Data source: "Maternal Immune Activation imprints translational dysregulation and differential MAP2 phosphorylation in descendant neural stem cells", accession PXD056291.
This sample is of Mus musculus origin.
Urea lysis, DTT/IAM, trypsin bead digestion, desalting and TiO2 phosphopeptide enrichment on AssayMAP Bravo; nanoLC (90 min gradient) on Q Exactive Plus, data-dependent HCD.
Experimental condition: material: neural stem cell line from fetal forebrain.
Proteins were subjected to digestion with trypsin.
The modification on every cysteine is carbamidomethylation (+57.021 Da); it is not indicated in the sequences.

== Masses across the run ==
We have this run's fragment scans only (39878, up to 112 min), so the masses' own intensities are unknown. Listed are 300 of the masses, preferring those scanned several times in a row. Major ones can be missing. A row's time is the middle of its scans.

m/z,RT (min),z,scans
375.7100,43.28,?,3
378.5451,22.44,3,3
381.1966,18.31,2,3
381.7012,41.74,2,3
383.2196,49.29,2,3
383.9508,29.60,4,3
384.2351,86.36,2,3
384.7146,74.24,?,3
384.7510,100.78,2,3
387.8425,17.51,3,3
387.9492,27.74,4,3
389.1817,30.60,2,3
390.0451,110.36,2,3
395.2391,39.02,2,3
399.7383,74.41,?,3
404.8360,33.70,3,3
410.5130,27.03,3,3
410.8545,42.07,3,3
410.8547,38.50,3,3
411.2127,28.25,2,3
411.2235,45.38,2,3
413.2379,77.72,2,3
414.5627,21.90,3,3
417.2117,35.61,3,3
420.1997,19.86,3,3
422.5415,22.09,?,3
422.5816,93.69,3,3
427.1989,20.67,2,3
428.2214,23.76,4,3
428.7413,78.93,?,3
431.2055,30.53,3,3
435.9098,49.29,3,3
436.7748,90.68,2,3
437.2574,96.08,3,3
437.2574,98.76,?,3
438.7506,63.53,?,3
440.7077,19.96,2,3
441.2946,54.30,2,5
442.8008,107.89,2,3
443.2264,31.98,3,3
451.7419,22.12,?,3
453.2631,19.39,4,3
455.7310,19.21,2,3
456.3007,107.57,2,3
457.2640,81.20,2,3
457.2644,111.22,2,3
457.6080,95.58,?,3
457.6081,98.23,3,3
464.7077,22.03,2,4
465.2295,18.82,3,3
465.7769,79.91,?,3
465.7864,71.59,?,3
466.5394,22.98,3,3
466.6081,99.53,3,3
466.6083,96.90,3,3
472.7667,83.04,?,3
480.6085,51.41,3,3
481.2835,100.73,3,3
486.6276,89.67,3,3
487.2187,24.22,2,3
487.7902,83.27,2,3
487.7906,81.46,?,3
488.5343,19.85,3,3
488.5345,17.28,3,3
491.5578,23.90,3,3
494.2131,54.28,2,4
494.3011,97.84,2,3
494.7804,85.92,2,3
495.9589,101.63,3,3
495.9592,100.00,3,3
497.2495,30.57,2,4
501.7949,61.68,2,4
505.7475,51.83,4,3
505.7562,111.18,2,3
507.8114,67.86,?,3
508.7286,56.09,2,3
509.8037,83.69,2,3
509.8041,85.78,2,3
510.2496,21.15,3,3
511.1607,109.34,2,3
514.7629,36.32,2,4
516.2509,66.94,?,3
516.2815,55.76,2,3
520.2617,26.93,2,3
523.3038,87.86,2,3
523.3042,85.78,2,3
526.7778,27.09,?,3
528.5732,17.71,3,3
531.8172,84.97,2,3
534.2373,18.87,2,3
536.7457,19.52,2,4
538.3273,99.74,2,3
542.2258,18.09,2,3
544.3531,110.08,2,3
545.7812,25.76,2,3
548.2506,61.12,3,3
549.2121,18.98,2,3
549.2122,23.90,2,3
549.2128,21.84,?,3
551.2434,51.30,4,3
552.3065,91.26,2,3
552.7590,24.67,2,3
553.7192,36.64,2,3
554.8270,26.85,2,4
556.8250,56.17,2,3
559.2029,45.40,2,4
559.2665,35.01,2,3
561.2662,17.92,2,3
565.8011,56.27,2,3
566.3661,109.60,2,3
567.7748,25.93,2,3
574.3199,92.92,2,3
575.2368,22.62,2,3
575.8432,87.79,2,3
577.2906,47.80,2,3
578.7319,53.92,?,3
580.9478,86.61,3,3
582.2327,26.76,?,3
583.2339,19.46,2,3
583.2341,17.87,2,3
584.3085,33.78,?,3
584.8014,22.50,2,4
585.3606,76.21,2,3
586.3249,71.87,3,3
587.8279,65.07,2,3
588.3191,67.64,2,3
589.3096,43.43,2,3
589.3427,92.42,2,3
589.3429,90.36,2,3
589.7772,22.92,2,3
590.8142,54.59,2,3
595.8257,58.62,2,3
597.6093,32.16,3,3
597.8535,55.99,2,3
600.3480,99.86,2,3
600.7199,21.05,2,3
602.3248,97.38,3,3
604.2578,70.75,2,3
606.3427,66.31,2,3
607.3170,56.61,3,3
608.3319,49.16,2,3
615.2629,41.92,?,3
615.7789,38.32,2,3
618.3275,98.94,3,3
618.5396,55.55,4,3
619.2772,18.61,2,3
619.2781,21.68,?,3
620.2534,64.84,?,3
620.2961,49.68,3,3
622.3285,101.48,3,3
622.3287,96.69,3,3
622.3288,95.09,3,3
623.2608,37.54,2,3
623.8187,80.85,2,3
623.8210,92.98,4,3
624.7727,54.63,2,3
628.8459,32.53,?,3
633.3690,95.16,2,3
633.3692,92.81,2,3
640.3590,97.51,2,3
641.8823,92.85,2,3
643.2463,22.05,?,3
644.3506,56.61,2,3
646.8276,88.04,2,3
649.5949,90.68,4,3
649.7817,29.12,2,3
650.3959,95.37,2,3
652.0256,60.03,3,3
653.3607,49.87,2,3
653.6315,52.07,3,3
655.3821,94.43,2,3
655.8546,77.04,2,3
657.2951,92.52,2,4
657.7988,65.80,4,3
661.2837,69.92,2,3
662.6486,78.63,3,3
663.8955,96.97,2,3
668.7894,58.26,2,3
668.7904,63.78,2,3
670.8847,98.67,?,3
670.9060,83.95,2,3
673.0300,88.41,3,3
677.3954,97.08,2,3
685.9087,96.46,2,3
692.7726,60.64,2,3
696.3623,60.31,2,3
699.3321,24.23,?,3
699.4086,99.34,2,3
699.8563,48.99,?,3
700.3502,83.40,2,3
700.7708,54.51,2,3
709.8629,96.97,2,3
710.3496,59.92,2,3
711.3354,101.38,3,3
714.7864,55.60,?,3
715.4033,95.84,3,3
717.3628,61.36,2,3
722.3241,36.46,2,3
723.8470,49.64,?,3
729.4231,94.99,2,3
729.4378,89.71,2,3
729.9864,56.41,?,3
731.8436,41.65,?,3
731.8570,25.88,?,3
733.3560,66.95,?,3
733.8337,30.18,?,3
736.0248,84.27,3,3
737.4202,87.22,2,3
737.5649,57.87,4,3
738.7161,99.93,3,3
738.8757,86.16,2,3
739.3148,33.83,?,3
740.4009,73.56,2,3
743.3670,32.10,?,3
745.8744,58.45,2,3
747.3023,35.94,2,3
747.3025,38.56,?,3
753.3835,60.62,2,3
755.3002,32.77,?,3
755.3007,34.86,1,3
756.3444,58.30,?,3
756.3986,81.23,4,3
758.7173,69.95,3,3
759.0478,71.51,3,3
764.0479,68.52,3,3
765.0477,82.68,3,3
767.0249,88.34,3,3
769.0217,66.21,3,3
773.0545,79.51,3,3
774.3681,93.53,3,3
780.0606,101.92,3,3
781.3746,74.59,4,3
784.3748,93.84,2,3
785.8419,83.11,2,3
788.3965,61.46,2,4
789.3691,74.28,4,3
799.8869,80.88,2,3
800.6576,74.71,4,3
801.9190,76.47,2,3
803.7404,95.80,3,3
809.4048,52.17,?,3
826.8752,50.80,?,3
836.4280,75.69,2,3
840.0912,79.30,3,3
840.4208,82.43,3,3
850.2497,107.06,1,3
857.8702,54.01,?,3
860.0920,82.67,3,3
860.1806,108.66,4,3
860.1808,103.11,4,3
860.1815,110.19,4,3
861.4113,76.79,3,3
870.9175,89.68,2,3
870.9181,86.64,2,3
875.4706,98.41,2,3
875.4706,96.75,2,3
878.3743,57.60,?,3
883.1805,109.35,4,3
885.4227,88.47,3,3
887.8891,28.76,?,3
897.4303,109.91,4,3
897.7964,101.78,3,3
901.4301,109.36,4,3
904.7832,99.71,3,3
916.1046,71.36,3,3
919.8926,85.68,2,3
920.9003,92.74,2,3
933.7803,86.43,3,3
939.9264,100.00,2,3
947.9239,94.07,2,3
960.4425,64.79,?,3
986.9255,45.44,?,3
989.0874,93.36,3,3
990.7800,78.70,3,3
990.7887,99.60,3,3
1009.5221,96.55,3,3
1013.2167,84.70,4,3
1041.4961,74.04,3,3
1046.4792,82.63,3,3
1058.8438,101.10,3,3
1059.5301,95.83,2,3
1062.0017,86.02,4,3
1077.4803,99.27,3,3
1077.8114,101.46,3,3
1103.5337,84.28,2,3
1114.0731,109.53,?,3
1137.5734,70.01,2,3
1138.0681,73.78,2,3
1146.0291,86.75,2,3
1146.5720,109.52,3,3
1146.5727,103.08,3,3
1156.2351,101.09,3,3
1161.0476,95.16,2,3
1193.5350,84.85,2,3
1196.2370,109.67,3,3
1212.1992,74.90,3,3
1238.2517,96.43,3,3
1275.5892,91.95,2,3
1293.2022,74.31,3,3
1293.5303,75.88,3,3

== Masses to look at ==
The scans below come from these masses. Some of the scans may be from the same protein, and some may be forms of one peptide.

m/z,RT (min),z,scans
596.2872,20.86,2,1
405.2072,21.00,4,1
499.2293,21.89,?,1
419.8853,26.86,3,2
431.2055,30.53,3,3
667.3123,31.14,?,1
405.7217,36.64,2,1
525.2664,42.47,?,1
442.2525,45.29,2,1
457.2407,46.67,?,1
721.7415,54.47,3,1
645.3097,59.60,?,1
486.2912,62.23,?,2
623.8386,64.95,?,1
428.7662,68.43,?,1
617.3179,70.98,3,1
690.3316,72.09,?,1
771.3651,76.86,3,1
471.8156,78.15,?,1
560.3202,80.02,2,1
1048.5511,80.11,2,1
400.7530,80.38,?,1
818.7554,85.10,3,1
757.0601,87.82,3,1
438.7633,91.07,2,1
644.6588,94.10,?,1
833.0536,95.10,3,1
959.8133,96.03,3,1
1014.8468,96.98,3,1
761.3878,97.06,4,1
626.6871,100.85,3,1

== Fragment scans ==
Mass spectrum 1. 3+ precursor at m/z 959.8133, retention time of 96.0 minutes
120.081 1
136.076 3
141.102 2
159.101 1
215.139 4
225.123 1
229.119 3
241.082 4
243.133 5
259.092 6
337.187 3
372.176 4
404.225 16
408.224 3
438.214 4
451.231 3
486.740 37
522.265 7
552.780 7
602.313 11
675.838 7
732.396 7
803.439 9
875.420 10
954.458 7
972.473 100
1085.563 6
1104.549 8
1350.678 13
Proposed peptides:
1. APPAANPLATMSVELEEALPPTSADGTAR (confidence 90%)
Ion assignments:
120.081 1 n/a
136.076 3 n/a
141.102 2 a2+
159.101 1 n/a
215.139 4 internal EL-CO
225.123 1 internal EL-H2O
229.119 3 internal VE
241.082 4 internal EE-H2O
243.133 5 internal EL
259.092 6 internal EE
337.187 3 b4+
372.176 4 internal ELE
404.225 16 y4+
408.224 3 b5+
438.214 4 y9++
451.231 3 internal PPAAN
486.740 37 y10++
522.265 7 b6+
552.780 7 n/a
602.313 11 n/a
675.838 7 n/a
732.396 7 b8+
803.439 9 b9+
875.420 10 y9+
954.458 7 y10-H2O+
972.473 100 y10+
1085.563 6 y11+
1104.549 8 b12-H2O+
1350.678 13 b14+

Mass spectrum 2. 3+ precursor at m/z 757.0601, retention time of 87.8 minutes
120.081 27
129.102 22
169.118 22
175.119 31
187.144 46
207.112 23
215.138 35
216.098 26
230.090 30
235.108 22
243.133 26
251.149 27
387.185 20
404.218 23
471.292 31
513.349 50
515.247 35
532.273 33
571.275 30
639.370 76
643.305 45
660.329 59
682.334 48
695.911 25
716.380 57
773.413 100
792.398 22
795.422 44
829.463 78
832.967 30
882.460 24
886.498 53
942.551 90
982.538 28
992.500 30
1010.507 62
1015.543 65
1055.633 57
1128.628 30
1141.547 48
Proposed peptides:
1. LHAVCTLSQMLEILQQQEK (confidence 99%)
Ion assignments:
120.081 27 n/a
129.102 22 y1-H2O+
169.118 22 n/a
175.119 31 n/a
187.144 46 internal TL-CO
207.112 23 n/a
215.138 35 internal TL
216.098 26 internal SQ
230.090 30 n/a
235.108 22 n/a
243.133 26 internal LE
251.149 27 b2+
387.185 20 y3-NH3+
404.218 23 y3+
471.292 31 n/a
513.349 50 n/a
515.247 35 y4-NH3+
532.273 33 y4+
571.275 30 b10++
639.370 76 n/a
643.305 45 y5-NH3+
660.329 59 y5+
682.334 48 b6+
695.911 25 n/a
716.380 57 n/a
773.413 100 y6+
792.398 22 n/a
795.422 44 b7+
829.463 78 n/a
832.967 30 n/a
882.460 24 b8+
886.498 53 y7+
942.551 90 n/a
982.538 28 n/a
992.500 30 b9-H2O+
1010.507 62 b9+
1015.543 65 y8+
1055.633 57 n/a
1128.628 30 y9+
1141.547 48 b10+

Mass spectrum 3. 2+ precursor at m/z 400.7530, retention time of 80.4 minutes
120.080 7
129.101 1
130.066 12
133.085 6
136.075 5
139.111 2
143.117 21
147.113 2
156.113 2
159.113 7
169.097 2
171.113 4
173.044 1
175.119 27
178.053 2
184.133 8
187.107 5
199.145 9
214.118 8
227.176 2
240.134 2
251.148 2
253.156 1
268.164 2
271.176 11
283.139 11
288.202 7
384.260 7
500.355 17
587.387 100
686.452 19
Proposed peptides:
1. NVTVVLR (confidence 90%)
Ion assignments:
120.080 7 n/a
129.101 1 n/a
130.066 12 n/a
133.085 6 n/a
136.075 5 n/a
139.111 2 n/a
143.117 21 n/a
147.113 2 n/a
156.113 2 n/a
159.113 7 n/a
169.097 2 n/a
171.113 4 n/a
173.044 1 n/a
175.119 27 y1+
178.053 2 n/a
184.133 8 n/a
187.107 5 n/a
199.145 9 internal VV
214.118 8 b2+
227.176 2 n/a
240.134 2 n/a
251.148 2 n/a
253.156 1 n/a
268.164 2 n/a
271.176 11 y2-NH3+
283.139 11 n/a
288.202 7 y2+
384.260 7 n/a
500.355 17 n/a
587.387 100 y5+
686.452 19 y6+

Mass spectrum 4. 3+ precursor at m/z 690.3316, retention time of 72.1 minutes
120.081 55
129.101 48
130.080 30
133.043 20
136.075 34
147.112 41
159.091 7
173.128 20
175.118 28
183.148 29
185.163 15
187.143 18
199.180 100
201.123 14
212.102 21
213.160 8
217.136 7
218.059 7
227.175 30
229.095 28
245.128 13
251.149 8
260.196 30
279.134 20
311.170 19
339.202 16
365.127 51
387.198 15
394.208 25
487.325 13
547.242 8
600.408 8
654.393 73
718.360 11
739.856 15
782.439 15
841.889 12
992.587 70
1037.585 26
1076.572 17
Proposed peptides:
1. LICGFMDDCKNDINLLK (confidence 99%)
Ion assignments:
120.081 55 F immonium
129.101 48 y1-H2O+
130.080 30 n/a
133.043 20 C(cam) immonium
136.075 34 n/a
147.112 41 y1+
159.091 7 n/a
173.128 20 n/a
175.118 28 n/a
183.148 29 n/a
185.163 15 n/a
187.143 18 y3++
199.180 100 a2+
201.123 14 n/a
212.102 21 n/a
213.160 8 n/a
217.136 7 n/a
218.059 7 n/a
227.175 30 b2+
229.095 28 n/a
245.128 13 n/a
251.149 8 n/a
260.196 30 y2+
279.134 20 n/a
311.170 19 n/a
339.202 16 n/a
365.127 51 internal CGF
387.198 15 b3+
394.208 25 n/a
487.325 13 y4+
547.242 8 n/a
600.408 8 y5+
654.393 73 n/a
718.360 11 n/a
739.856 15 y12++
782.439 15 n/a
841.889 12 y14++
992.587 70 n/a
1037.585 26 n/a
1076.572 17 n/a

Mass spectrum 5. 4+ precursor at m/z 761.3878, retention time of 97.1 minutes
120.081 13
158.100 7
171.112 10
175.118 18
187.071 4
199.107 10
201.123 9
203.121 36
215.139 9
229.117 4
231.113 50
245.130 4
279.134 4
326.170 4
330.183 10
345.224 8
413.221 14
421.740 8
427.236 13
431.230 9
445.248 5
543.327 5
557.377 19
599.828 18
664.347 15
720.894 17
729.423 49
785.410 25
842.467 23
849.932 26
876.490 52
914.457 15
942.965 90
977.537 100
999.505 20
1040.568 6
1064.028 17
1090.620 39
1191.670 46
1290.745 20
Proposed peptides:
1. TSPTPSVFVELGEEELEAVTARPEAVER (confidence 90%)
Ion assignments:
120.081 13 F immonium
158.100 7 n/a
171.112 10 n/a
175.118 18 y1+
187.071 4 n/a
199.107 10 n/a
201.123 9 n/a
203.121 36 n/a
215.139 9 n/a
229.117 4 n/a
231.113 50 n/a
245.130 4 n/a
279.134 4 n/a
326.170 4 n/a
330.183 10 n/a
345.224 8 n/a
413.221 14 n/a
421.740 8 n/a
427.236 13 n/a
431.230 9 n/a
445.248 5 n/a
543.327 5 n/a
557.377 19 n/a
599.828 18 y11++
664.347 15 y12++
720.894 17 y13++
729.423 49 n/a
785.410 25 y14++
842.467 23 n/a
849.932 26 y15++
876.490 52 n/a
914.457 15 y16++
942.965 90 y17++
977.537 100 n/a
999.505 20 y18++
1040.568 6 n/a
1064.028 17 y19++
1090.620 39 n/a
1191.670 46 n/a
1290.745 20 n/a
Likely co-fragmented peptide: MVVTLTFGDIVAVR, charge 2, m/z 760.93; its peaks: 231.113 is b2+, 330.183 is b3+, 345.224 is y3+, 431.230 is b4+, 557.377 is y5+, 729.423 is y7+, 876.490 is y8+, 977.537 is y9+, 1090.620 is y10+, 1191.670 is y11+, 1290.745 is y12+

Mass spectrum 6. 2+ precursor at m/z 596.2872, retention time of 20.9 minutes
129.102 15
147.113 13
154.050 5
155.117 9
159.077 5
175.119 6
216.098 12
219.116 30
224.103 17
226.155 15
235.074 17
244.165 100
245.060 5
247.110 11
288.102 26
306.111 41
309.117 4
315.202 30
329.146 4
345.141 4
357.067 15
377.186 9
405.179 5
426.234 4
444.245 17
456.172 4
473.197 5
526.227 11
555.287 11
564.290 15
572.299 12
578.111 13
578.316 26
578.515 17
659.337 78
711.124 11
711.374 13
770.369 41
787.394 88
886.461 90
Proposed peptides:
1. ASM[Oxidation]VQSQEAPK (confidence 99%)
Ion assignments:
129.102 15 y1-H2O+
147.113 13 y1+
154.050 5 n/a
155.117 9 n/a
159.077 5 b2+
175.119 6 n/a
216.098 12 internal QS
219.116 30 internal M[Oxidation]V-CO
224.103 17 n/a
226.155 15 y2-H2O+
235.074 17 internal SM[Oxidation]
244.165 100 y2+
245.060 5 n/a
247.110 11 internal M[Oxidation]V
288.102 26 b3-H2O+
306.111 41 b3+
309.117 4 n/a
315.202 30 y3+
329.146 4 internal QEA
345.141 4 internal SQE
357.067 15 n/a
377.186 9 a4+
405.179 5 b4+
426.234 4 y4-H2O+
444.245 17 y4+
456.172 4 n/a
473.197 5 internal QSQE
526.227 11 n/a
555.287 11 n/a
564.290 15 precursor-CH4SO++
572.299 12 y5+
578.111 13 n/a
578.316 26 n/a
578.515 17 n/a
659.337 78 y6+
711.124 11 n/a
711.374 13 n/a
770.369 41 y7-NH3+
787.394 88 y7+
886.461 90 y8+

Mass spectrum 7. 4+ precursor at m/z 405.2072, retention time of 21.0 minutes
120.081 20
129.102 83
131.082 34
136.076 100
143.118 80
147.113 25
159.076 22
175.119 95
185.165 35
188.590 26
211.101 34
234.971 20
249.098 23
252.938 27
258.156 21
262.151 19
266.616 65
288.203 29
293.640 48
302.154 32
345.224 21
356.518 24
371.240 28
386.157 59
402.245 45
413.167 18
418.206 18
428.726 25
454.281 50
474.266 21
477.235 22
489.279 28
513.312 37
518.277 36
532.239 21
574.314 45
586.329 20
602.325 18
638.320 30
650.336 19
Proposed peptides:
1. YTRPQTHSSASGGIR (confidence 90%)
Ion assignments:
120.081 20 n/a
129.102 83 n/a
131.082 34 n/a
136.076 100 Y immonium
143.118 80 n/a
147.113 25 n/a
159.076 22 n/a
175.119 95 y1+
185.165 35 n/a
188.590 26 n/a
211.101 34 n/a
234.971 20 n/a
249.098 23 n/a
252.938 27 n/a
258.156 21 n/a
262.151 19 n/a
266.616 65 n/a
288.203 29 y2+
293.640 48 n/a
302.154 32 n/a
345.224 21 y3+
356.518 24 n/a
371.240 28 n/a
386.157 59 n/a
402.245 45 y4+
413.167 18 n/a
418.206 18 n/a
428.726 25 n/a
454.281 50 n/a
474.266 21 n/a
477.235 22 b8-H2O++
489.279 28 y5+
513.312 37 n/a
518.277 36 b4+
532.239 21 n/a
574.314 45 n/a
586.329 20 n/a
602.325 18 n/a
638.320 30 n/a
650.336 19 n/a

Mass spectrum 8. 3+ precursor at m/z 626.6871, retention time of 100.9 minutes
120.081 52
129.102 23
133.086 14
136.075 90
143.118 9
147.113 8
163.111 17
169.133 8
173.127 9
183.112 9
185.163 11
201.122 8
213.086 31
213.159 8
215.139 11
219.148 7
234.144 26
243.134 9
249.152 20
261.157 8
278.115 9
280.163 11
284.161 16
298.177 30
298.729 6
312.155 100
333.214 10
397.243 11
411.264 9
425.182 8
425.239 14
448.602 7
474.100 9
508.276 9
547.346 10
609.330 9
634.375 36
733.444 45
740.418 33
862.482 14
Proposed peptides:
1. LTDPSLLYLEVSTLVSK (confidence 99%)
Ion assignments:
120.081 52 n/a
129.102 23 y1-H2O+
133.086 14 n/a
136.075 90 Y immonium
143.118 9 n/a
147.113 8 y1+
163.111 17 n/a
169.133 8 n/a
173.127 9 internal SL-CO
183.112 9 internal SL-H2O
185.163 11 internal LV-CO
201.122 8 internal SL
213.086 31 internal DP
213.159 8 internal LV
215.139 11 b2+
219.148 7 n/a
234.144 26 y2+
243.134 9 internal LE
249.152 20 n/a
261.157 8 n/a
278.115 9 n/a
280.163 11 internal PSL-H2O
284.161 16 n/a
298.177 30 internal PSL
298.729 6 n/a
312.155 100 b3-H2O+
333.214 10 y3+
397.243 11 n/a
411.264 9 n/a
425.182 8 n/a
425.239 14 n/a
448.602 7 n/a
474.100 9 n/a
508.276 9 n/a
547.346 10 y5+
609.330 9 b6-H2O+
634.375 36 y6+
733.444 45 y7+
740.418 33 b7+
862.482 14 y8+

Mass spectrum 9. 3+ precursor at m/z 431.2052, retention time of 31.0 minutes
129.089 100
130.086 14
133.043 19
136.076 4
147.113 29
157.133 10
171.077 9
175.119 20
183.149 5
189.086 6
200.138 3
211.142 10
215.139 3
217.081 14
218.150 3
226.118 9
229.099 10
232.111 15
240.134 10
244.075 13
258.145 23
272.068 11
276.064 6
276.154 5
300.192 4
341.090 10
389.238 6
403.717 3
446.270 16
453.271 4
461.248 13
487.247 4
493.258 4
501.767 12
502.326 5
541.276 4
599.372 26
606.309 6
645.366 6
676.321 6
Proposed peptides:
1. ECCDKPLLEK (confidence 99%)
Ion assignments:
129.089 100 n/a
130.086 14 y1-NH3+
133.043 19 C(cam) immonium
136.076 4 n/a
147.113 29 y1+
157.133 10 n/a
171.077 9 n/a
175.119 20 n/a
183.149 5 n/a
189.086 6 n/a
200.138 3 n/a
211.142 10 n/a
215.139 3 n/a
217.081 14 n/a
218.150 3 n/a
226.118 9 n/a
229.099 10 n/a
232.111 15 n/a
240.134 10 n/a
244.075 13 n/a
258.145 23 y2-H2O+
272.068 11 b2-H2O+
276.064 6 n/a
276.154 5 y2+
300.192 4 y5++
341.090 10 n/a
389.238 6 y3+
403.717 3 n/a
446.270 16 n/a
453.271 4 internal PLLE
461.248 13 n/a
487.247 4 n/a
493.258 4 y8-NH3++
501.767 12 y8++
502.326 5 y4+
541.276 4 n/a
599.372 26 y5+
606.309 6 n/a
645.366 6 n/a
676.321 6 n/a

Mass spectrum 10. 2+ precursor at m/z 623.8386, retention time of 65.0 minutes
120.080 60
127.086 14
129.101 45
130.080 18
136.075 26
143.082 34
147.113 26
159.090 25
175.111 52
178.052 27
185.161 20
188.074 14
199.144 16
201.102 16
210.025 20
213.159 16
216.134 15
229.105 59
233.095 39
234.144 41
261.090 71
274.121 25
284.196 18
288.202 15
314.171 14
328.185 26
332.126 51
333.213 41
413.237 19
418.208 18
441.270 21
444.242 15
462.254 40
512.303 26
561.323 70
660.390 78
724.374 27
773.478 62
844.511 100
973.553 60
Proposed peptides:
1. AAMEALVVEVSK (confidence 99%)
Ion assignments:
120.080 60 n/a
127.086 14 n/a
129.101 45 y1-H2O+
130.080 18 n/a
136.075 26 n/a
143.082 34 b2+
147.113 26 y1+
159.090 25 n/a
175.111 52 n/a
178.052 27 n/a
185.161 20 n/a
188.074 14 n/a
199.144 16 internal VV
201.102 16 n/a
210.025 20 n/a
213.159 16 internal LV
216.134 15 y2-H2O+
229.105 59 n/a
233.095 39 internal ME-CO
234.144 41 y2+
261.090 71 internal ME
274.121 25 b3+
284.196 18 internal ALV
288.202 15 n/a
314.171 14 internal EAL
328.185 26 internal VVE
332.126 51 internal AME
333.213 41 y3+
413.237 19 internal EALV
418.208 18 n/a
441.270 21 internal LVVE
444.242 15 y4-H2O+
462.254 40 y4+
512.303 26 n/a
561.323 70 y5+
660.390 78 y6+
724.374 27 n/a
773.478 62 y7+
844.511 100 y8+
973.553 60 y9+

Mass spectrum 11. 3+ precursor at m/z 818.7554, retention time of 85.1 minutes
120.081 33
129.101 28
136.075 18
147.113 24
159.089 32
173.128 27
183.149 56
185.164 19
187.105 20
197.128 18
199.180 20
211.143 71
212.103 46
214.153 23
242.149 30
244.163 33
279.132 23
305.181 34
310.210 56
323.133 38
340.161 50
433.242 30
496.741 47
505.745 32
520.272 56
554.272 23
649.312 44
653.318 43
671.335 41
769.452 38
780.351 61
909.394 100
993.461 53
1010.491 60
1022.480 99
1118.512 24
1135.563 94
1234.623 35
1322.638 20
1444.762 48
Proposed peptides:
1. QLIDSNPNQPLVILEMESGASAK (confidence 99%)
Ion assignments:
120.081 33 n/a
129.101 28 y1-H2O+
136.075 18 n/a
147.113 24 y1+
159.089 32 n/a
173.128 27 n/a
183.149 56 internal PL-CO
185.164 19 n/a
187.105 20 n/a
197.128 18 n/a
199.180 20 n/a
211.143 71 internal PL
212.103 46 internal NP
214.153 23 a2+
242.149 30 b2+
244.163 33 n/a
279.132 23 n/a
305.181 34 y3+
310.210 56 internal PLV
323.133 38 n/a
340.161 50 internal PNQ
433.242 30 y5+
496.741 47 n/a
505.745 32 n/a
520.272 56 y6+
554.272 23 n/a
649.312 44 y7+
653.318 43 b6-H2O+
671.335 41 b6+
769.452 38 n/a
780.351 61 y8+
909.394 100 y9+
993.461 53 b9-NH3+
1010.491 60 b9+
1022.480 99 y10+
1118.512 24 n/a
1135.563 94 y11+
1234.623 35 y12+
1322.638 20 n/a
1444.762 48 y14+

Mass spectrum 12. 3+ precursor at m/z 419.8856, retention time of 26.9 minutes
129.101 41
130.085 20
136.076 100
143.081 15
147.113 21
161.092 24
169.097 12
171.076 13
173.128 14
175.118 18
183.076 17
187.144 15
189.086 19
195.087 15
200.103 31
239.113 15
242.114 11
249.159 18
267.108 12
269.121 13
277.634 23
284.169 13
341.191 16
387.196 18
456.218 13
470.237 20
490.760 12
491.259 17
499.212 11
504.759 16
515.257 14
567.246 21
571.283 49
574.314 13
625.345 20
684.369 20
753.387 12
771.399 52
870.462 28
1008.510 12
Proposed peptides:
1. TSAQVSLTEGHK (confidence 99%)
Ion assignments:
129.101 41 y1-H2O+
130.085 20 y1-NH3+
136.076 100 n/a
143.081 15 n/a
147.113 21 y1+
161.092 24 a2+
169.097 12 n/a
171.076 13 b2-H2O+
173.128 14 n/a
175.118 18 n/a
183.076 17 n/a
187.144 15 n/a
189.086 19 b2+
195.087 15 internal GH
200.103 31 internal AQ
239.113 15 n/a
242.114 11 b3-H2O+
249.159 18 n/a
267.108 12 n/a
269.121 13 n/a
277.634 23 y5-NH3++
284.169 13 y2+
341.191 16 y3+
387.196 18 n/a
456.218 13 n/a
470.237 20 y4+
490.760 12 y9-H2O++
491.259 17 y9-NH3++
499.212 11 n/a
504.759 16 n/a
515.257 14 n/a
567.246 21 n/a
571.283 49 y5+
574.314 13 n/a
625.345 20 n/a
684.369 20 y6+
753.387 12 y7-H2O+
771.399 52 y7+
870.462 28 y8+
1008.510 12 n/a

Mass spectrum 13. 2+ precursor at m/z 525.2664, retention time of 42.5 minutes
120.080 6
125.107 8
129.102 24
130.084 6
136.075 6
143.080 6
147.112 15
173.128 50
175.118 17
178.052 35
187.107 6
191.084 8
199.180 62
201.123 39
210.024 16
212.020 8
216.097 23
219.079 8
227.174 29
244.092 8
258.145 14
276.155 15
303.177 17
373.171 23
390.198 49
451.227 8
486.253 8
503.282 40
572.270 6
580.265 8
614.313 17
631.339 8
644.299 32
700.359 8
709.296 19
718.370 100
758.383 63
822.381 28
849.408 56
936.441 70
Proposed peptides:
1. LSMSQLNEK (confidence 99%)
Ion assignments:
120.080 6 n/a
125.107 8 n/a
129.102 24 y1-H2O+
130.084 6 y1-NH3+
136.075 6 n/a
143.080 6 n/a
147.112 15 y1+
173.128 50 a2+
175.118 17 n/a
178.052 35 n/a
187.107 6 n/a
191.084 8 internal SM-CO
199.180 62 n/a
201.123 39 b2+
210.024 16 n/a
212.020 8 n/a
216.097 23 internal SQ
219.079 8 internal SM
227.174 29 n/a
244.092 8 internal NE
258.145 14 y2-H2O+
276.155 15 y2+
303.177 17 n/a
373.171 23 y3-NH3+
390.198 49 y3+
451.227 8 n/a
486.253 8 y4-NH3+
503.282 40 y4+
572.270 6 n/a
580.265 8 n/a
614.313 17 y5-NH3+
631.339 8 y5+
644.299 32 n/a
700.359 8 y6-H2O+
709.296 19 n/a
718.370 100 y6+
758.383 63 n/a
822.381 28 n/a
849.408 56 y7+
936.441 70 y8+

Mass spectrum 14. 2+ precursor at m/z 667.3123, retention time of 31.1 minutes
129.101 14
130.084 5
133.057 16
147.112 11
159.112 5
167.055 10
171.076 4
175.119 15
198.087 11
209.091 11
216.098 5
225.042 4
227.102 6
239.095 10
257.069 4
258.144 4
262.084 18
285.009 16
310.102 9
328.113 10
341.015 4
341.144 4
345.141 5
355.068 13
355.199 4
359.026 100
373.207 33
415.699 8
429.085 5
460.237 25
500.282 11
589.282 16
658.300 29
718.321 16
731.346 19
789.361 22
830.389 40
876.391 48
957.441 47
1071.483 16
Proposed peptides:
1. QSELSAEESPEK (confidence 99%)
Ion assignments:
129.101 14 y1-H2O+
130.084 5 y1-NH3+
133.057 16 n/a
147.112 11 y1+
159.112 5 n/a
167.055 10 n/a
171.076 4 n/a
175.119 15 n/a
198.087 11 b2-H2O+
209.091 11 n/a
216.098 5 b2+
225.042 4 n/a
227.102 6 n/a
239.095 10 n/a
257.069 4 n/a
258.144 4 y2-H2O+
262.084 18 n/a
285.009 16 n/a
310.102 9 n/a
328.113 10 b3-NH3+
341.015 4 n/a
341.144 4 n/a
345.141 5 b3+
355.068 13 n/a
355.199 4 y3-H2O+
359.026 100 n/a
373.207 33 y3+
415.699 8 n/a
429.085 5 n/a
460.237 25 y4+
500.282 11 n/a
589.282 16 y5+
658.300 29 precursor-H2O++
718.321 16 y6+
731.346 19 n/a
789.361 22 y7+
830.389 40 n/a
876.391 48 y8+
957.441 47 n/a
1071.483 16 n/a

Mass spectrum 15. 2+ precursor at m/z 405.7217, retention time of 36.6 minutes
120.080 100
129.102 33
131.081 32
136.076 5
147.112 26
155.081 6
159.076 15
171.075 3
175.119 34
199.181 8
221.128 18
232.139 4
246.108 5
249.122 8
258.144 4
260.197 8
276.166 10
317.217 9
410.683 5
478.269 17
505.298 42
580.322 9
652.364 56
Proposed peptides:
1. GTFTSGLK (confidence 99%)
Ion assignments:
120.080 100 F immonium
129.102 33 y1-H2O+
131.081 32 a2+
136.076 5 n/a
147.112 26 y1+
155.081 6 n/a
159.076 15 b2+
171.075 3 n/a
175.119 34 n/a
199.181 8 n/a
221.128 18 internal TF-CO
232.139 4 n/a
246.108 5 internal TSG
249.122 8 internal TF
258.144 4 internal SGL
260.197 8 y2+
276.166 10 n/a
317.217 9 y3+
410.683 5 n/a
478.269 17 n/a
505.298 42 y5+
580.322 9 n/a
652.364 56 y6+

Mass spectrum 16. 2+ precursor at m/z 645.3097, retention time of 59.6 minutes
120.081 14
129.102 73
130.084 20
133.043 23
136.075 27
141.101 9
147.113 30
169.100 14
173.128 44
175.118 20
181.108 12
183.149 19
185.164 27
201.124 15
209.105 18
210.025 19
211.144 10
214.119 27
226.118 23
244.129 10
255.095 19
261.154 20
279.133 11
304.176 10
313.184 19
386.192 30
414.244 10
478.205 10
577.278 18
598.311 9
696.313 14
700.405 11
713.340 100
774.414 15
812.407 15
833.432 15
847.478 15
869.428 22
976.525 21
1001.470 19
Proposed peptides:
1. RFFFDVGCNK (confidence 99%)
Ion assignments:
120.081 14 F immonium
129.102 73 y1-H2O+
130.084 20 y1-NH3+
133.043 23 C(cam) immonium
136.075 27 n/a
141.101 9 n/a
147.113 30 y1+
169.100 14 n/a
173.128 44 n/a
175.118 20 n/a
181.108 12 n/a
183.149 19 n/a
185.164 27 n/a
201.124 15 n/a
209.105 18 n/a
210.025 19 n/a
211.144 10 n/a
214.119 27 n/a
226.118 23 n/a
244.129 10 y2-NH3+
255.095 19 n/a
261.154 20 y2+
279.133 11 n/a
304.176 10 b2+
313.184 19 n/a
386.192 30 n/a
414.244 10 n/a
478.205 10 y4+
577.278 18 y5+
598.311 9 b4+
696.313 14 b5-NH3+
700.405 11 n/a
713.340 100 b5+
774.414 15 n/a
812.407 15 b6+
833.432 15 n/a
847.478 15 n/a
869.428 22 b7+
976.525 21 n/a
1001.470 19 n/a

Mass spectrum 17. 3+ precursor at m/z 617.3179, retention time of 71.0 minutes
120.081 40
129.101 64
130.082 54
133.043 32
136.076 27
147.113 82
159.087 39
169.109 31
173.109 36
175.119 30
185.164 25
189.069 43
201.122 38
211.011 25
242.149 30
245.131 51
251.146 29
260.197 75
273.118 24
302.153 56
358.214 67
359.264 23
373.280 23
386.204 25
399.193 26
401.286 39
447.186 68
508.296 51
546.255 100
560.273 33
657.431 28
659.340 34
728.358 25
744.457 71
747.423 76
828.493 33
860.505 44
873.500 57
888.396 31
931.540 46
Proposed peptides:
1. VPAYDLCSAESANLVLK (confidence 99%)
Ion assignments:
120.081 40 n/a
129.101 64 y1-H2O+
130.082 54 n/a
133.043 32 C(cam) immonium
136.076 27 Y immonium
147.113 82 y1+
159.087 39 n/a
169.109 31 n/a
173.109 36 n/a
175.119 30 n/a
185.164 25 n/a
189.069 43 n/a
201.122 38 n/a
211.011 25 n/a
242.149 30 n/a
245.131 51 n/a
251.146 29 n/a
260.197 75 y2+
273.118 24 internal SAN
302.153 56 n/a
358.214 67 n/a
359.264 23 y3+
373.280 23 n/a
386.204 25 internal SANL
399.193 26 n/a
401.286 39 n/a
447.186 68 internal PAYD
508.296 51 n/a
546.255 100 b5+
560.273 33 internal PAYDL
657.431 28 y6+
659.340 34 b6+
728.358 25 n/a
744.457 71 y7+
747.423 76 n/a
828.493 33 n/a
860.505 44 n/a
873.500 57 y8+
888.396 31 b8-H2O+
931.540 46 n/a

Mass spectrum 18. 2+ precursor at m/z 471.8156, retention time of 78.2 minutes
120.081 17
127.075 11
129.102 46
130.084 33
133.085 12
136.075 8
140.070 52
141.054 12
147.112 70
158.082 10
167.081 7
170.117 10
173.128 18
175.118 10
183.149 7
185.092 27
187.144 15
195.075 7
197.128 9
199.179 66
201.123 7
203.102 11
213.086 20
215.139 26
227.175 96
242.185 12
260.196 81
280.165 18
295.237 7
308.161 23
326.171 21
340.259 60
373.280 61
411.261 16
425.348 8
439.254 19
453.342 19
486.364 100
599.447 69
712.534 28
Proposed peptides:
1. ETLLLLLK (confidence 90%)
2. ETLILLLK (confidence 10%)
Leucine and isoleucine cannot be told apart here.
Ion assignments (first sequence):
120.081 17 n/a
127.075 11 n/a
129.102 46 y1-H2O+
130.084 33 y1-NH3+
133.085 12 n/a
136.075 8 n/a
140.070 52 n/a
141.054 12 n/a
147.112 70 y1+
158.082 10 n/a
167.081 7 n/a
170.117 10 n/a
173.128 18 n/a
175.118 10 n/a
183.149 7 n/a
185.092 27 n/a
187.144 15 internal TL-CO
195.075 7 n/a
197.128 9 internal TL-H2O
199.179 66 internal LL-CO
201.123 7 n/a
203.102 11 a2+
213.086 20 b2-H2O+
215.139 26 internal TL
227.175 96 internal LL
242.185 12 y2-H2O+
260.196 81 y2+
280.165 18 n/a
295.237 7 n/a
308.161 23 n/a
326.171 21 b3-H2O+
340.259 60 internal LLL
373.280 61 y3+
411.261 16 n/a
425.348 8 n/a
439.254 19 b4-H2O+
453.342 19 internal LLLL
486.364 100 y4+
599.447 69 y5+
712.534 28 y6+

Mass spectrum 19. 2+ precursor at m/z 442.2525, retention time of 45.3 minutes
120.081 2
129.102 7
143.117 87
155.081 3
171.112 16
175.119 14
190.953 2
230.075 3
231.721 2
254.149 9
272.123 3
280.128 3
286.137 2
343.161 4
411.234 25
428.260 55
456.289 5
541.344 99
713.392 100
Proposed peptides:
1. AVDGGIPVR (confidence 65%)
2. AVDGIGPVR (confidence 25%)
The order of two neighbouring residues is in doubt.
Ion assignments (first sequence):
120.081 2 n/a
129.102 7 n/a
143.117 87 a2+
155.081 3 n/a
171.112 16 b2+
175.119 14 y1+
190.953 2 n/a
230.075 3 internal DGG
231.721 2 n/a
254.149 9 n/a
272.123 3 internal VDG
280.128 3 n/a
286.137 2 b3+
343.161 4 b4+
411.234 25 n/a
428.260 55 n/a
456.289 5 n/a
541.344 99 y5+
713.392 100 y7+

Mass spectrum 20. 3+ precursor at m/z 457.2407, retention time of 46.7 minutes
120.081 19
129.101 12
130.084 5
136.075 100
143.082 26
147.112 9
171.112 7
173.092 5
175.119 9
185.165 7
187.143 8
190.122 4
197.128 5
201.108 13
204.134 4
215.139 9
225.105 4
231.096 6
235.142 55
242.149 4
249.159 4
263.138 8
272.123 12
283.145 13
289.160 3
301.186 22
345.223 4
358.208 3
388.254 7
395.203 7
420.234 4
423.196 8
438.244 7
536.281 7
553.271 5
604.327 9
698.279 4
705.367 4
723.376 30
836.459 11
Proposed peptides:
1. YVAAELGLDHPGK (confidence 99%)
Ion assignments:
120.081 19 n/a
129.101 12 y1-H2O+
130.084 5 y1-NH3+
136.075 100 Y immonium
143.082 26 internal AA
147.112 9 y1+
171.112 7 internal VA
173.092 5 n/a
175.119 9 n/a
185.165 7 n/a
187.143 8 n/a
190.122 4 n/a
197.128 5 n/a
201.108 13 n/a
204.134 4 y2+
215.139 9 n/a
225.105 4 n/a
231.096 6 n/a
235.142 55 a2+
242.149 4 internal VAA
249.159 4 n/a
263.138 8 b2+
272.123 12 internal AAE
283.145 13 n/a
289.160 3 n/a
301.186 22 y3+
345.223 4 n/a
358.208 3 n/a
388.254 7 n/a
395.203 7 n/a
420.234 4 y4-H2O+
423.196 8 internal GLDH
438.244 7 y4+
536.281 7 n/a
553.271 5 y5+
604.327 9 n/a
698.279 4 n/a
705.367 4 y7-H2O+
723.376 30 y7+
836.459 11 y8+

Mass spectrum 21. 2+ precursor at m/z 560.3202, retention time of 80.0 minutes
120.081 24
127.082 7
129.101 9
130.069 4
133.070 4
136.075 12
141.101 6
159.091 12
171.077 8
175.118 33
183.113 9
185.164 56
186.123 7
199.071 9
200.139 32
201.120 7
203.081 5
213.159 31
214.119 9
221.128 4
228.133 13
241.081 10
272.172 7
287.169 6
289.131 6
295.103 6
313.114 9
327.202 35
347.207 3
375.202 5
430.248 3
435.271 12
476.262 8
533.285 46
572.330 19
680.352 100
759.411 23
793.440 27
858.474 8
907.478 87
Proposed peptides:
1. LVNIFGGIMR (confidence 99%)
Ion assignments:
120.081 24 F immonium
127.082 7 n/a
129.101 9 n/a
130.069 4 n/a
133.070 4 n/a
136.075 12 n/a
141.101 6 n/a
159.091 12 n/a
171.077 8 n/a
175.118 33 y1+
183.113 9 n/a
185.164 56 a2+
186.123 7 internal VN-CO
199.071 9 n/a
200.139 32 internal NI-CO
201.120 7 n/a
203.081 5 n/a
213.159 31 b2+
214.119 9 internal VN
221.128 4 n/a
228.133 13 internal NI
241.081 10 n/a
272.172 7 n/a
287.169 6 n/a
289.131 6 y2-NH3+
295.103 6 n/a
313.114 9 n/a
327.202 35 b3+
347.207 3 n/a
375.202 5 internal NIF
430.248 3 n/a
435.271 12 n/a
476.262 8 y4+
533.285 46 y5+
572.330 19 n/a
680.352 100 y6+
759.411 23 n/a
793.440 27 y7+
858.474 8 n/a
907.478 87 y8+

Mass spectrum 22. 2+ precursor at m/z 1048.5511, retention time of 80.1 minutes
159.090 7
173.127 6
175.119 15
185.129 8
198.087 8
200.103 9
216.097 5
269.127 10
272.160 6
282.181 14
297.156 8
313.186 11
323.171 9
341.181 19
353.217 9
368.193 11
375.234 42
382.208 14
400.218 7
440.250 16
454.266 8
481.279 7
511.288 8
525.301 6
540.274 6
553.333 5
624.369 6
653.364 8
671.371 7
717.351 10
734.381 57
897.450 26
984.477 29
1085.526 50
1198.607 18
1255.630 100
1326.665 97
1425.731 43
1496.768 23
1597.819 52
Proposed peptides: no reliable match

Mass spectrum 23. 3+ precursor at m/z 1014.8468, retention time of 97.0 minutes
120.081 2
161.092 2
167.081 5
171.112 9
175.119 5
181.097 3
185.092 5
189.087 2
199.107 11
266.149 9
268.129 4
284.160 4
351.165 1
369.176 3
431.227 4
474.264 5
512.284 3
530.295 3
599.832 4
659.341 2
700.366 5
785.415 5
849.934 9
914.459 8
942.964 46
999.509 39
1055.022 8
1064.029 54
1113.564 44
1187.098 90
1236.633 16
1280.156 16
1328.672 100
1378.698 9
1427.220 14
The same neutral mass as scan 5, in a different charge state and at about the same time. The peaks in common include that scan's y1+, y11++, y14++, y15++, y16++, y17++, y18++ and y19++.
Proposed peptides:
1. TSPTPSVFVELGEEELEAVTARPEAVER (confidence 99%)
Ion assignments:
120.081 2 F immonium
161.092 2 a2+
167.081 5 internal SP-H2O
171.112 9 internal LG
175.119 5 y1+
181.097 3 internal PT-H2O
185.092 5 internal SP
189.087 2 b2+
199.107 11 internal PT
266.149 9 internal PSV-H2O
268.129 4 b3-H2O+
284.160 4 internal PSV
351.165 1 n/a
369.176 3 b4-H2O+
431.227 4 internal PSVF
474.264 5 y4+
512.284 3 n/a
530.295 3 internal PSVFV
599.832 4 y11++
659.341 2 internal PSVFVE
700.366 5 y6+
785.415 5 y14++
849.934 9 y15++
914.459 8 y16++
942.964 46 y17++
999.509 39 y18++
1055.022 8 y19-H2O++
1064.029 54 y19++
1113.564 44 y20++
1187.098 90 y21++
1236.633 16 y22++
1280.156 16 y23++
1328.672 100 y24++
1378.698 9 n/a
1427.220 14 n/a

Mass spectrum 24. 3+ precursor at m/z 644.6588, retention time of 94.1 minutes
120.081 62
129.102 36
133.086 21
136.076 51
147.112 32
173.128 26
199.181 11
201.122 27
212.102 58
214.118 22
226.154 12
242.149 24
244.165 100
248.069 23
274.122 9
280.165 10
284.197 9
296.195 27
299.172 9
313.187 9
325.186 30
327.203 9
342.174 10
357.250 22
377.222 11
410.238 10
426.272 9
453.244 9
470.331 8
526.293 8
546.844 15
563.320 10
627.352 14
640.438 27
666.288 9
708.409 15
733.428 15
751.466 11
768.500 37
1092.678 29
Proposed peptides:
1. SCLTGFLQEYGLSVMVK (confidence 90%)
Ion assignments:
120.081 62 F immonium
129.102 36 y1-H2O+
133.086 21 n/a
136.076 51 Y immonium
147.112 32 y1+
173.128 26 n/a
199.181 11 n/a
201.122 27 n/a
212.102 58 n/a
214.118 22 n/a
226.154 12 n/a
242.149 24 n/a
244.165 100 n/a
248.069 23 b2+
274.122 9 n/a
280.165 10 n/a
284.197 9 n/a
296.195 27 n/a
299.172 9 n/a
313.187 9 n/a
325.186 30 n/a
327.203 9 n/a
342.174 10 n/a
357.250 22 n/a
377.222 11 y3+
410.238 10 n/a
426.272 9 n/a
453.244 9 n/a
470.331 8 n/a
526.293 8 n/a
546.844 15 n/a
563.320 10 y5+
627.352 14 n/a
640.438 27 n/a
666.288 9 b6+
708.409 15 n/a
733.428 15 y7+
751.466 11 n/a
768.500 37 n/a
1092.678 29 n/a
Likely co-fragmented peptide: VTIAQGGVLPNIQAVLLPK, charge 3, m/z 644.39; its peaks: 201.122 is b2+, 244.165 is y2+, 357.250 is y3+, 470.331 is y4+, 640.438 is y6+, 768.500 is y7+, 1092.678 is y10+

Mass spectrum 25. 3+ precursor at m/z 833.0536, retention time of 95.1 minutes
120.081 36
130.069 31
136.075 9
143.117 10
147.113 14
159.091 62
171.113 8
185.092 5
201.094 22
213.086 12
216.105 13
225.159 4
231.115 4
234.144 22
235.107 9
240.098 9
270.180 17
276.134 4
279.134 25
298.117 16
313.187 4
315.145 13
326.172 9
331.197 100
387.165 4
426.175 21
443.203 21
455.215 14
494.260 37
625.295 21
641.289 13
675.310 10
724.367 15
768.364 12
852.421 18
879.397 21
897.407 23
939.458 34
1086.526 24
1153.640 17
Proposed peptides:
1. QWQPDIEWAEQFSGAVMYPSK (confidence 99%)
Ion assignments:
120.081 36 F immonium
130.069 31 n/a
136.075 9 Y immonium
143.117 10 internal AV-CO
147.113 14 y1+
159.091 62 W immonium
171.113 8 internal AV
185.092 5 internal PS
201.094 22 n/a
213.086 12 internal PD
216.105 13 n/a
225.159 4 n/a
231.115 4 internal VM
234.144 22 y2+
235.107 9 internal FS
240.098 9 n/a
270.180 17 n/a
276.134 4 internal QF
279.134 25 n/a
298.117 16 b2-NH3+
313.187 4 y3-H2O+
315.145 13 b2+
326.172 9 internal PDI
331.197 100 y3+
387.165 4 internal EWA
426.175 21 b3-NH3+
443.203 21 b3+
455.215 14 internal PDIE
494.260 37 y4+
625.295 21 y5+
641.289 13 internal PDIEW
675.310 10 n/a
724.367 15 y6+
768.364 12 b6+
852.421 18 y8+
879.397 21 b7-H2O+
897.407 23 b7+
939.458 34 y9+
1086.526 24 y10+
1153.640 17 n/a

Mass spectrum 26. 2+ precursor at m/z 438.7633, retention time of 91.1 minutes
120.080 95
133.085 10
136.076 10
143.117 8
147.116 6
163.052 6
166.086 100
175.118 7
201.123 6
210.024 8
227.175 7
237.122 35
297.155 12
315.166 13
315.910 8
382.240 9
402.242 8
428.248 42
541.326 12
Proposed peptides:
1. LGGSLIVAF (confidence 99%)
Ion assignments:
120.080 95 F immonium
133.085 10 n/a
136.076 10 n/a
143.117 8 a2+
147.116 6 n/a
163.052 6 n/a
166.086 100 y1+
175.118 7 n/a
201.123 6 internal SL
210.024 8 n/a
227.175 7 internal LI
237.122 35 y2+
297.155 12 b4-H2O+
315.166 13 b4+
315.910 8 n/a
382.240 9 n/a
402.242 8 n/a
428.248 42 b5+
541.326 12 b6+

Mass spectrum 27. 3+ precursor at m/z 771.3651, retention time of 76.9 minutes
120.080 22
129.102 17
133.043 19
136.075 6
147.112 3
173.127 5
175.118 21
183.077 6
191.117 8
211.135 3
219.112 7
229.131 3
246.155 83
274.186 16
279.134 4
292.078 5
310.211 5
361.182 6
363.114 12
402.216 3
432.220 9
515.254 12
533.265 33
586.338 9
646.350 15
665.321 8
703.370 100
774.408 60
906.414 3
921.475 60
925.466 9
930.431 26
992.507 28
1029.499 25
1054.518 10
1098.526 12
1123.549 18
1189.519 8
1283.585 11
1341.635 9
Proposed peptides:
1. KICALDDNVCMAFAGLTADAR (confidence 99%)
Ion assignments:
120.080 22 F immonium
129.102 17 n/a
133.043 19 C(cam) immonium
136.075 6 n/a
147.112 3 n/a
173.127 5 n/a
175.118 21 y1+
183.077 6 n/a
191.117 8 internal AF-CO
211.135 3 n/a
219.112 7 internal AF
229.131 3 y2-NH3+
246.155 83 y2+
274.186 16 n/a
279.134 4 n/a
292.078 5 internal CM
310.211 5 n/a
361.182 6 y3+
363.114 12 internal CMA
402.216 3 b3+
432.220 9 y4+
515.254 12 b9++
533.265 33 y5+
586.338 9 b5+
646.350 15 y6+
665.321 8 n/a
703.370 100 y7+
774.408 60 y8+
906.414 3 n/a
921.475 60 y9+
925.466 9 n/a
930.431 26 b8+
992.507 28 y10+
1029.499 25 b9+
1054.518 10 n/a
1098.526 12 n/a
1123.549 18 y11+
1189.519 8 b10+
1283.585 11 y12+
1341.635 9 n/a

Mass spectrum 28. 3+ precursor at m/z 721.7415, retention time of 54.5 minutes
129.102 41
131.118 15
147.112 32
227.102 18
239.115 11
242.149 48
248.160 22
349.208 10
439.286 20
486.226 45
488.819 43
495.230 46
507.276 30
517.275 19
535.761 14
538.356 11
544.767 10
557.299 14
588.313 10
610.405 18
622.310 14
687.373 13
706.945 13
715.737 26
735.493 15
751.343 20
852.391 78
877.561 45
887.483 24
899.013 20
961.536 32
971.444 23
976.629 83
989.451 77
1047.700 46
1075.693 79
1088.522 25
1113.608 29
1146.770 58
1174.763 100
Proposed peptides:
1. LQVLRPGLVVVHTEDGTTTK (confidence 99%)
Ion assignments:
129.102 41 y1-H2O+
131.118 15 n/a
147.112 32 y1+
227.102 18 n/a
239.115 11 internal HT
242.149 48 b2+
248.160 22 y2+
349.208 10 y3+
439.286 20 b8++
486.226 45 y9-H2O++
488.819 43 b9++
495.230 46 y9++
507.276 30 y5+
517.275 19 n/a
535.761 14 y10-H2O++
538.356 11 b10++
544.767 10 y10++
557.299 14 n/a
588.313 10 n/a
610.405 18 b5+
622.310 14 y6+
687.373 13 n/a
706.945 13 b13++
715.737 26 precursor-H2O+++
735.493 15 n/a
751.343 20 y7+
852.391 78 y8+
877.561 45 b8+
887.483 24 n/a
899.013 20 b17-H2O++
961.536 32 y18++
971.444 23 y9-H2O+
976.629 83 b9+
989.451 77 y9+
1047.700 46 a10+
1075.693 79 b10+
1088.522 25 y10+
1113.608 29 n/a
1146.770 58 a11+
1174.763 100 b11+

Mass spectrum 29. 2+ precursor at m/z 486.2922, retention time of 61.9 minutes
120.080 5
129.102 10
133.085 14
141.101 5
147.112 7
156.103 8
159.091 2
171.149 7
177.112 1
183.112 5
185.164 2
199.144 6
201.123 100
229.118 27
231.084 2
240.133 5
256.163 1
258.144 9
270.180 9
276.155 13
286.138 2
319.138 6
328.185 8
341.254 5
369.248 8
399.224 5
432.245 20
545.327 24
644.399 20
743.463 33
Proposed peptides:
1. DIVVLGVEK (confidence 99%)
Ion assignments:
120.080 5 n/a
129.102 10 y1-H2O+
133.085 14 n/a
141.101 5 n/a
147.112 7 y1+
156.103 8 n/a
159.091 2 n/a
171.149 7 internal VV-CO
177.112 1 n/a
183.112 5 n/a
185.164 2 n/a
199.144 6 internal VV
201.123 100 a2+
229.118 27 b2+
231.084 2 n/a
240.133 5 n/a
256.163 1 n/a
258.144 9 y2-H2O+
270.180 9 internal VLG
276.155 13 y2+
286.138 2 internal GVE
319.138 6 n/a
328.185 8 b3+
341.254 5 n/a
369.248 8 internal VVLG
399.224 5 internal LGVE
432.245 20 y4+
545.327 24 y5+
644.399 20 y6+
743.463 33 y7+

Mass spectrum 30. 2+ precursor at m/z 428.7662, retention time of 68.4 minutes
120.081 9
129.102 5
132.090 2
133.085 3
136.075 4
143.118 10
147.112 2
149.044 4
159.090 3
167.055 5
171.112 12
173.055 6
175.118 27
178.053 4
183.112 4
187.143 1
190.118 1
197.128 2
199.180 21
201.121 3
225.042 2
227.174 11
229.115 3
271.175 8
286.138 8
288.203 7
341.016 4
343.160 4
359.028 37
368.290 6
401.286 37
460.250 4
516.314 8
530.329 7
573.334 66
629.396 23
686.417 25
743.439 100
Proposed peptides:
1. IGIGDIIR (confidence 99%)
Ion assignments:
120.081 9 n/a
129.102 5 n/a
132.090 2 n/a
133.085 3 n/a
136.075 4 n/a
143.118 10 a2+
147.112 2 n/a
149.044 4 n/a
159.090 3 n/a
167.055 5 n/a
171.112 12 b2+
173.055 6 internal GD
175.118 27 y1+
178.053 4 n/a
183.112 4 n/a
187.143 1 n/a
190.118 1 n/a
197.128 2 n/a
199.180 21 internal II-CO
201.121 3 internal DI-CO
225.042 2 n/a
227.174 11 internal II
229.115 3 internal DI
271.175 8 y2-NH3+
286.138 8 internal IGD
288.203 7 y2+
341.016 4 n/a
343.160 4 internal GIGD
359.028 37 n/a
368.290 6 n/a
401.286 37 y3+
460.250 4 n/a
516.314 8 y4+
530.329 7 n/a
573.334 66 y5+
629.396 23 n/a
686.417 25 y6+
743.439 100 y7+

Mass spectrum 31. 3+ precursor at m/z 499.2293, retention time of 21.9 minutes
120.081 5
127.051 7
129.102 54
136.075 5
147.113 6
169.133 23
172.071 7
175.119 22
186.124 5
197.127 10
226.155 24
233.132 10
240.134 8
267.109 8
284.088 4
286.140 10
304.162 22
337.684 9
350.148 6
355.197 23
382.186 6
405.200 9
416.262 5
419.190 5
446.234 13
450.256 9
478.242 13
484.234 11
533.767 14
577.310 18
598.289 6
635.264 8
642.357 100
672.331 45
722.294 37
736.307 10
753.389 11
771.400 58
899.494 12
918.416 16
Proposed peptides:
1. GNEEVASHPEPSSR (confidence 99%)
Ion assignments:
120.081 5 n/a
127.051 7 n/a
129.102 54 n/a
136.075 5 n/a
147.113 6 n/a
169.133 23 n/a
172.071 7 b2+
175.119 22 y1+
186.124 5 n/a
197.127 10 n/a
226.155 24 n/a
233.132 10 n/a
240.134 8 n/a
267.109 8 n/a
284.088 4 b3-NH3+
286.140 10 n/a
304.162 22 n/a
337.684 9 n/a
350.148 6 n/a
355.197 23 n/a
382.186 6 n/a
405.200 9 y7++
416.262 5 n/a
419.190 5 n/a
446.234 13 y4+
450.256 9 n/a
478.242 13 n/a
484.234 11 y9++
533.767 14 y10++
577.310 18 n/a
598.289 6 y11++
635.264 8 n/a
642.357 100 n/a
672.331 45 y6+
722.294 37 n/a
736.307 10 n/a
753.389 11 n/a
771.400 58 n/a
899.494 12 n/a
918.416 16 n/a

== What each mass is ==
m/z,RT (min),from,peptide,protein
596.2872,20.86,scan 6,ASM[Oxidation]VQSQEAPK,Rrbp1
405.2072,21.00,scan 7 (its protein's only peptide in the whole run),YTRPQTHSSASGGIR,Camsap2 (rests on one peptide)
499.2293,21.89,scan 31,GNEEVASHPEPSSR,Las1l
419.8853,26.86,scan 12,TSAQVSLTEGHK,Vwa5a
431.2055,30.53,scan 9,ECCDKPLLEK,"ALB of Bos taurus, a contaminant"
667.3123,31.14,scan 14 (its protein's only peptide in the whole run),QSELSAEESPEK,Ccdc93 (rests on one peptide)
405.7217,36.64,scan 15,GTFTSGLK,Sucla2
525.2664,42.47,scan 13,LSMSQLNEK,Dhx9
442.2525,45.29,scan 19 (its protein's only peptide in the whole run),AVDGGIPVR (uncertain),"Fat3, if the peptide is right (rests on one peptide)"
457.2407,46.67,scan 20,YVAAELGLDHPGK,Upp1
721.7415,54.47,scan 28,LQVLRPGLVVVHTEDGTTTK,Atp5f1d
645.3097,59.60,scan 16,RFFFDVGCNK,Purb
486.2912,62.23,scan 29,DIVVLGVEK,Psma7
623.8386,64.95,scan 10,AAMEALVVEVSK,Dhx9
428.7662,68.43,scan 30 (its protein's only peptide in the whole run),IGIGDIIR,Stn1 (rests on one peptide)
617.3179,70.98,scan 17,VPAYDLCSAESANLVLK,Vwa5a
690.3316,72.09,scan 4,LICGFMDDCKNDINLLK,Glg1
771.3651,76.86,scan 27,KICALDDNVCMAFAGLTADAR,Psma7
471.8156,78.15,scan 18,ETLLLLLK,Vwa5a
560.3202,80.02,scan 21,LVNIFGGIMR,Sucla2
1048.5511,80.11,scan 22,unassigned,-
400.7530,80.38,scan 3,NVTVVLR,Lamp1
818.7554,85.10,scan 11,QLIDSNPNQPLVILEMESGASAK,Aars1
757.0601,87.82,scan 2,LHAVCTLSQMLEILQQQEK,Umps
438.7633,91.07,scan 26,LGGSLIVAF,Dstn
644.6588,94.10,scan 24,SCLTGFLQEYGLSVMVK,Nae1
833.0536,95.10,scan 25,QWQPDIEWAEQFSGAVMYPSK,Ndufs2
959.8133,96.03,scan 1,APPAANPLATMSVELEEALPPTSADGTAR,H1f10
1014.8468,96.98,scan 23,TSPTPSVFVELGEEELEAVTARPEAVER,Bcl2l13
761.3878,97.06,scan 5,TSPTPSVFVELGEEELEAVTARPEAVER,Bcl2l13
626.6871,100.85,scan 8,LTDPSLLYLEVSTLVSK,Exoc3

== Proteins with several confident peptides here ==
- Scans 10 and 13: 2 peptides of ATP-dependent RNA helicase A (Dhx9, O70133). These scans cover residues 624-632 and 1106-1117 of its 1380 residues.
- Scans 12, 17 and 18: 3 peptides of von Willebrand factor A domain-containing protein 5A (Vwa5a, Q99KC8). These scans cover residues 212-223, 311-318 and 639-655 of its 793 residues.
- Scans 15 and 21: 2 peptides of Succinate--CoA ligase [ADP-forming] subunit beta, mitochondrial (Sucla2, Q9Z2I9). These scans cover residues 109-116 and 374-383 of its 463 residues.
- Scans 27 and 29: 2 peptides of Proteasome subunit alpha type-7 (Psma7, Q9Z2U0). These scans cover residues 39-47 and 61-81 of its 248 residues.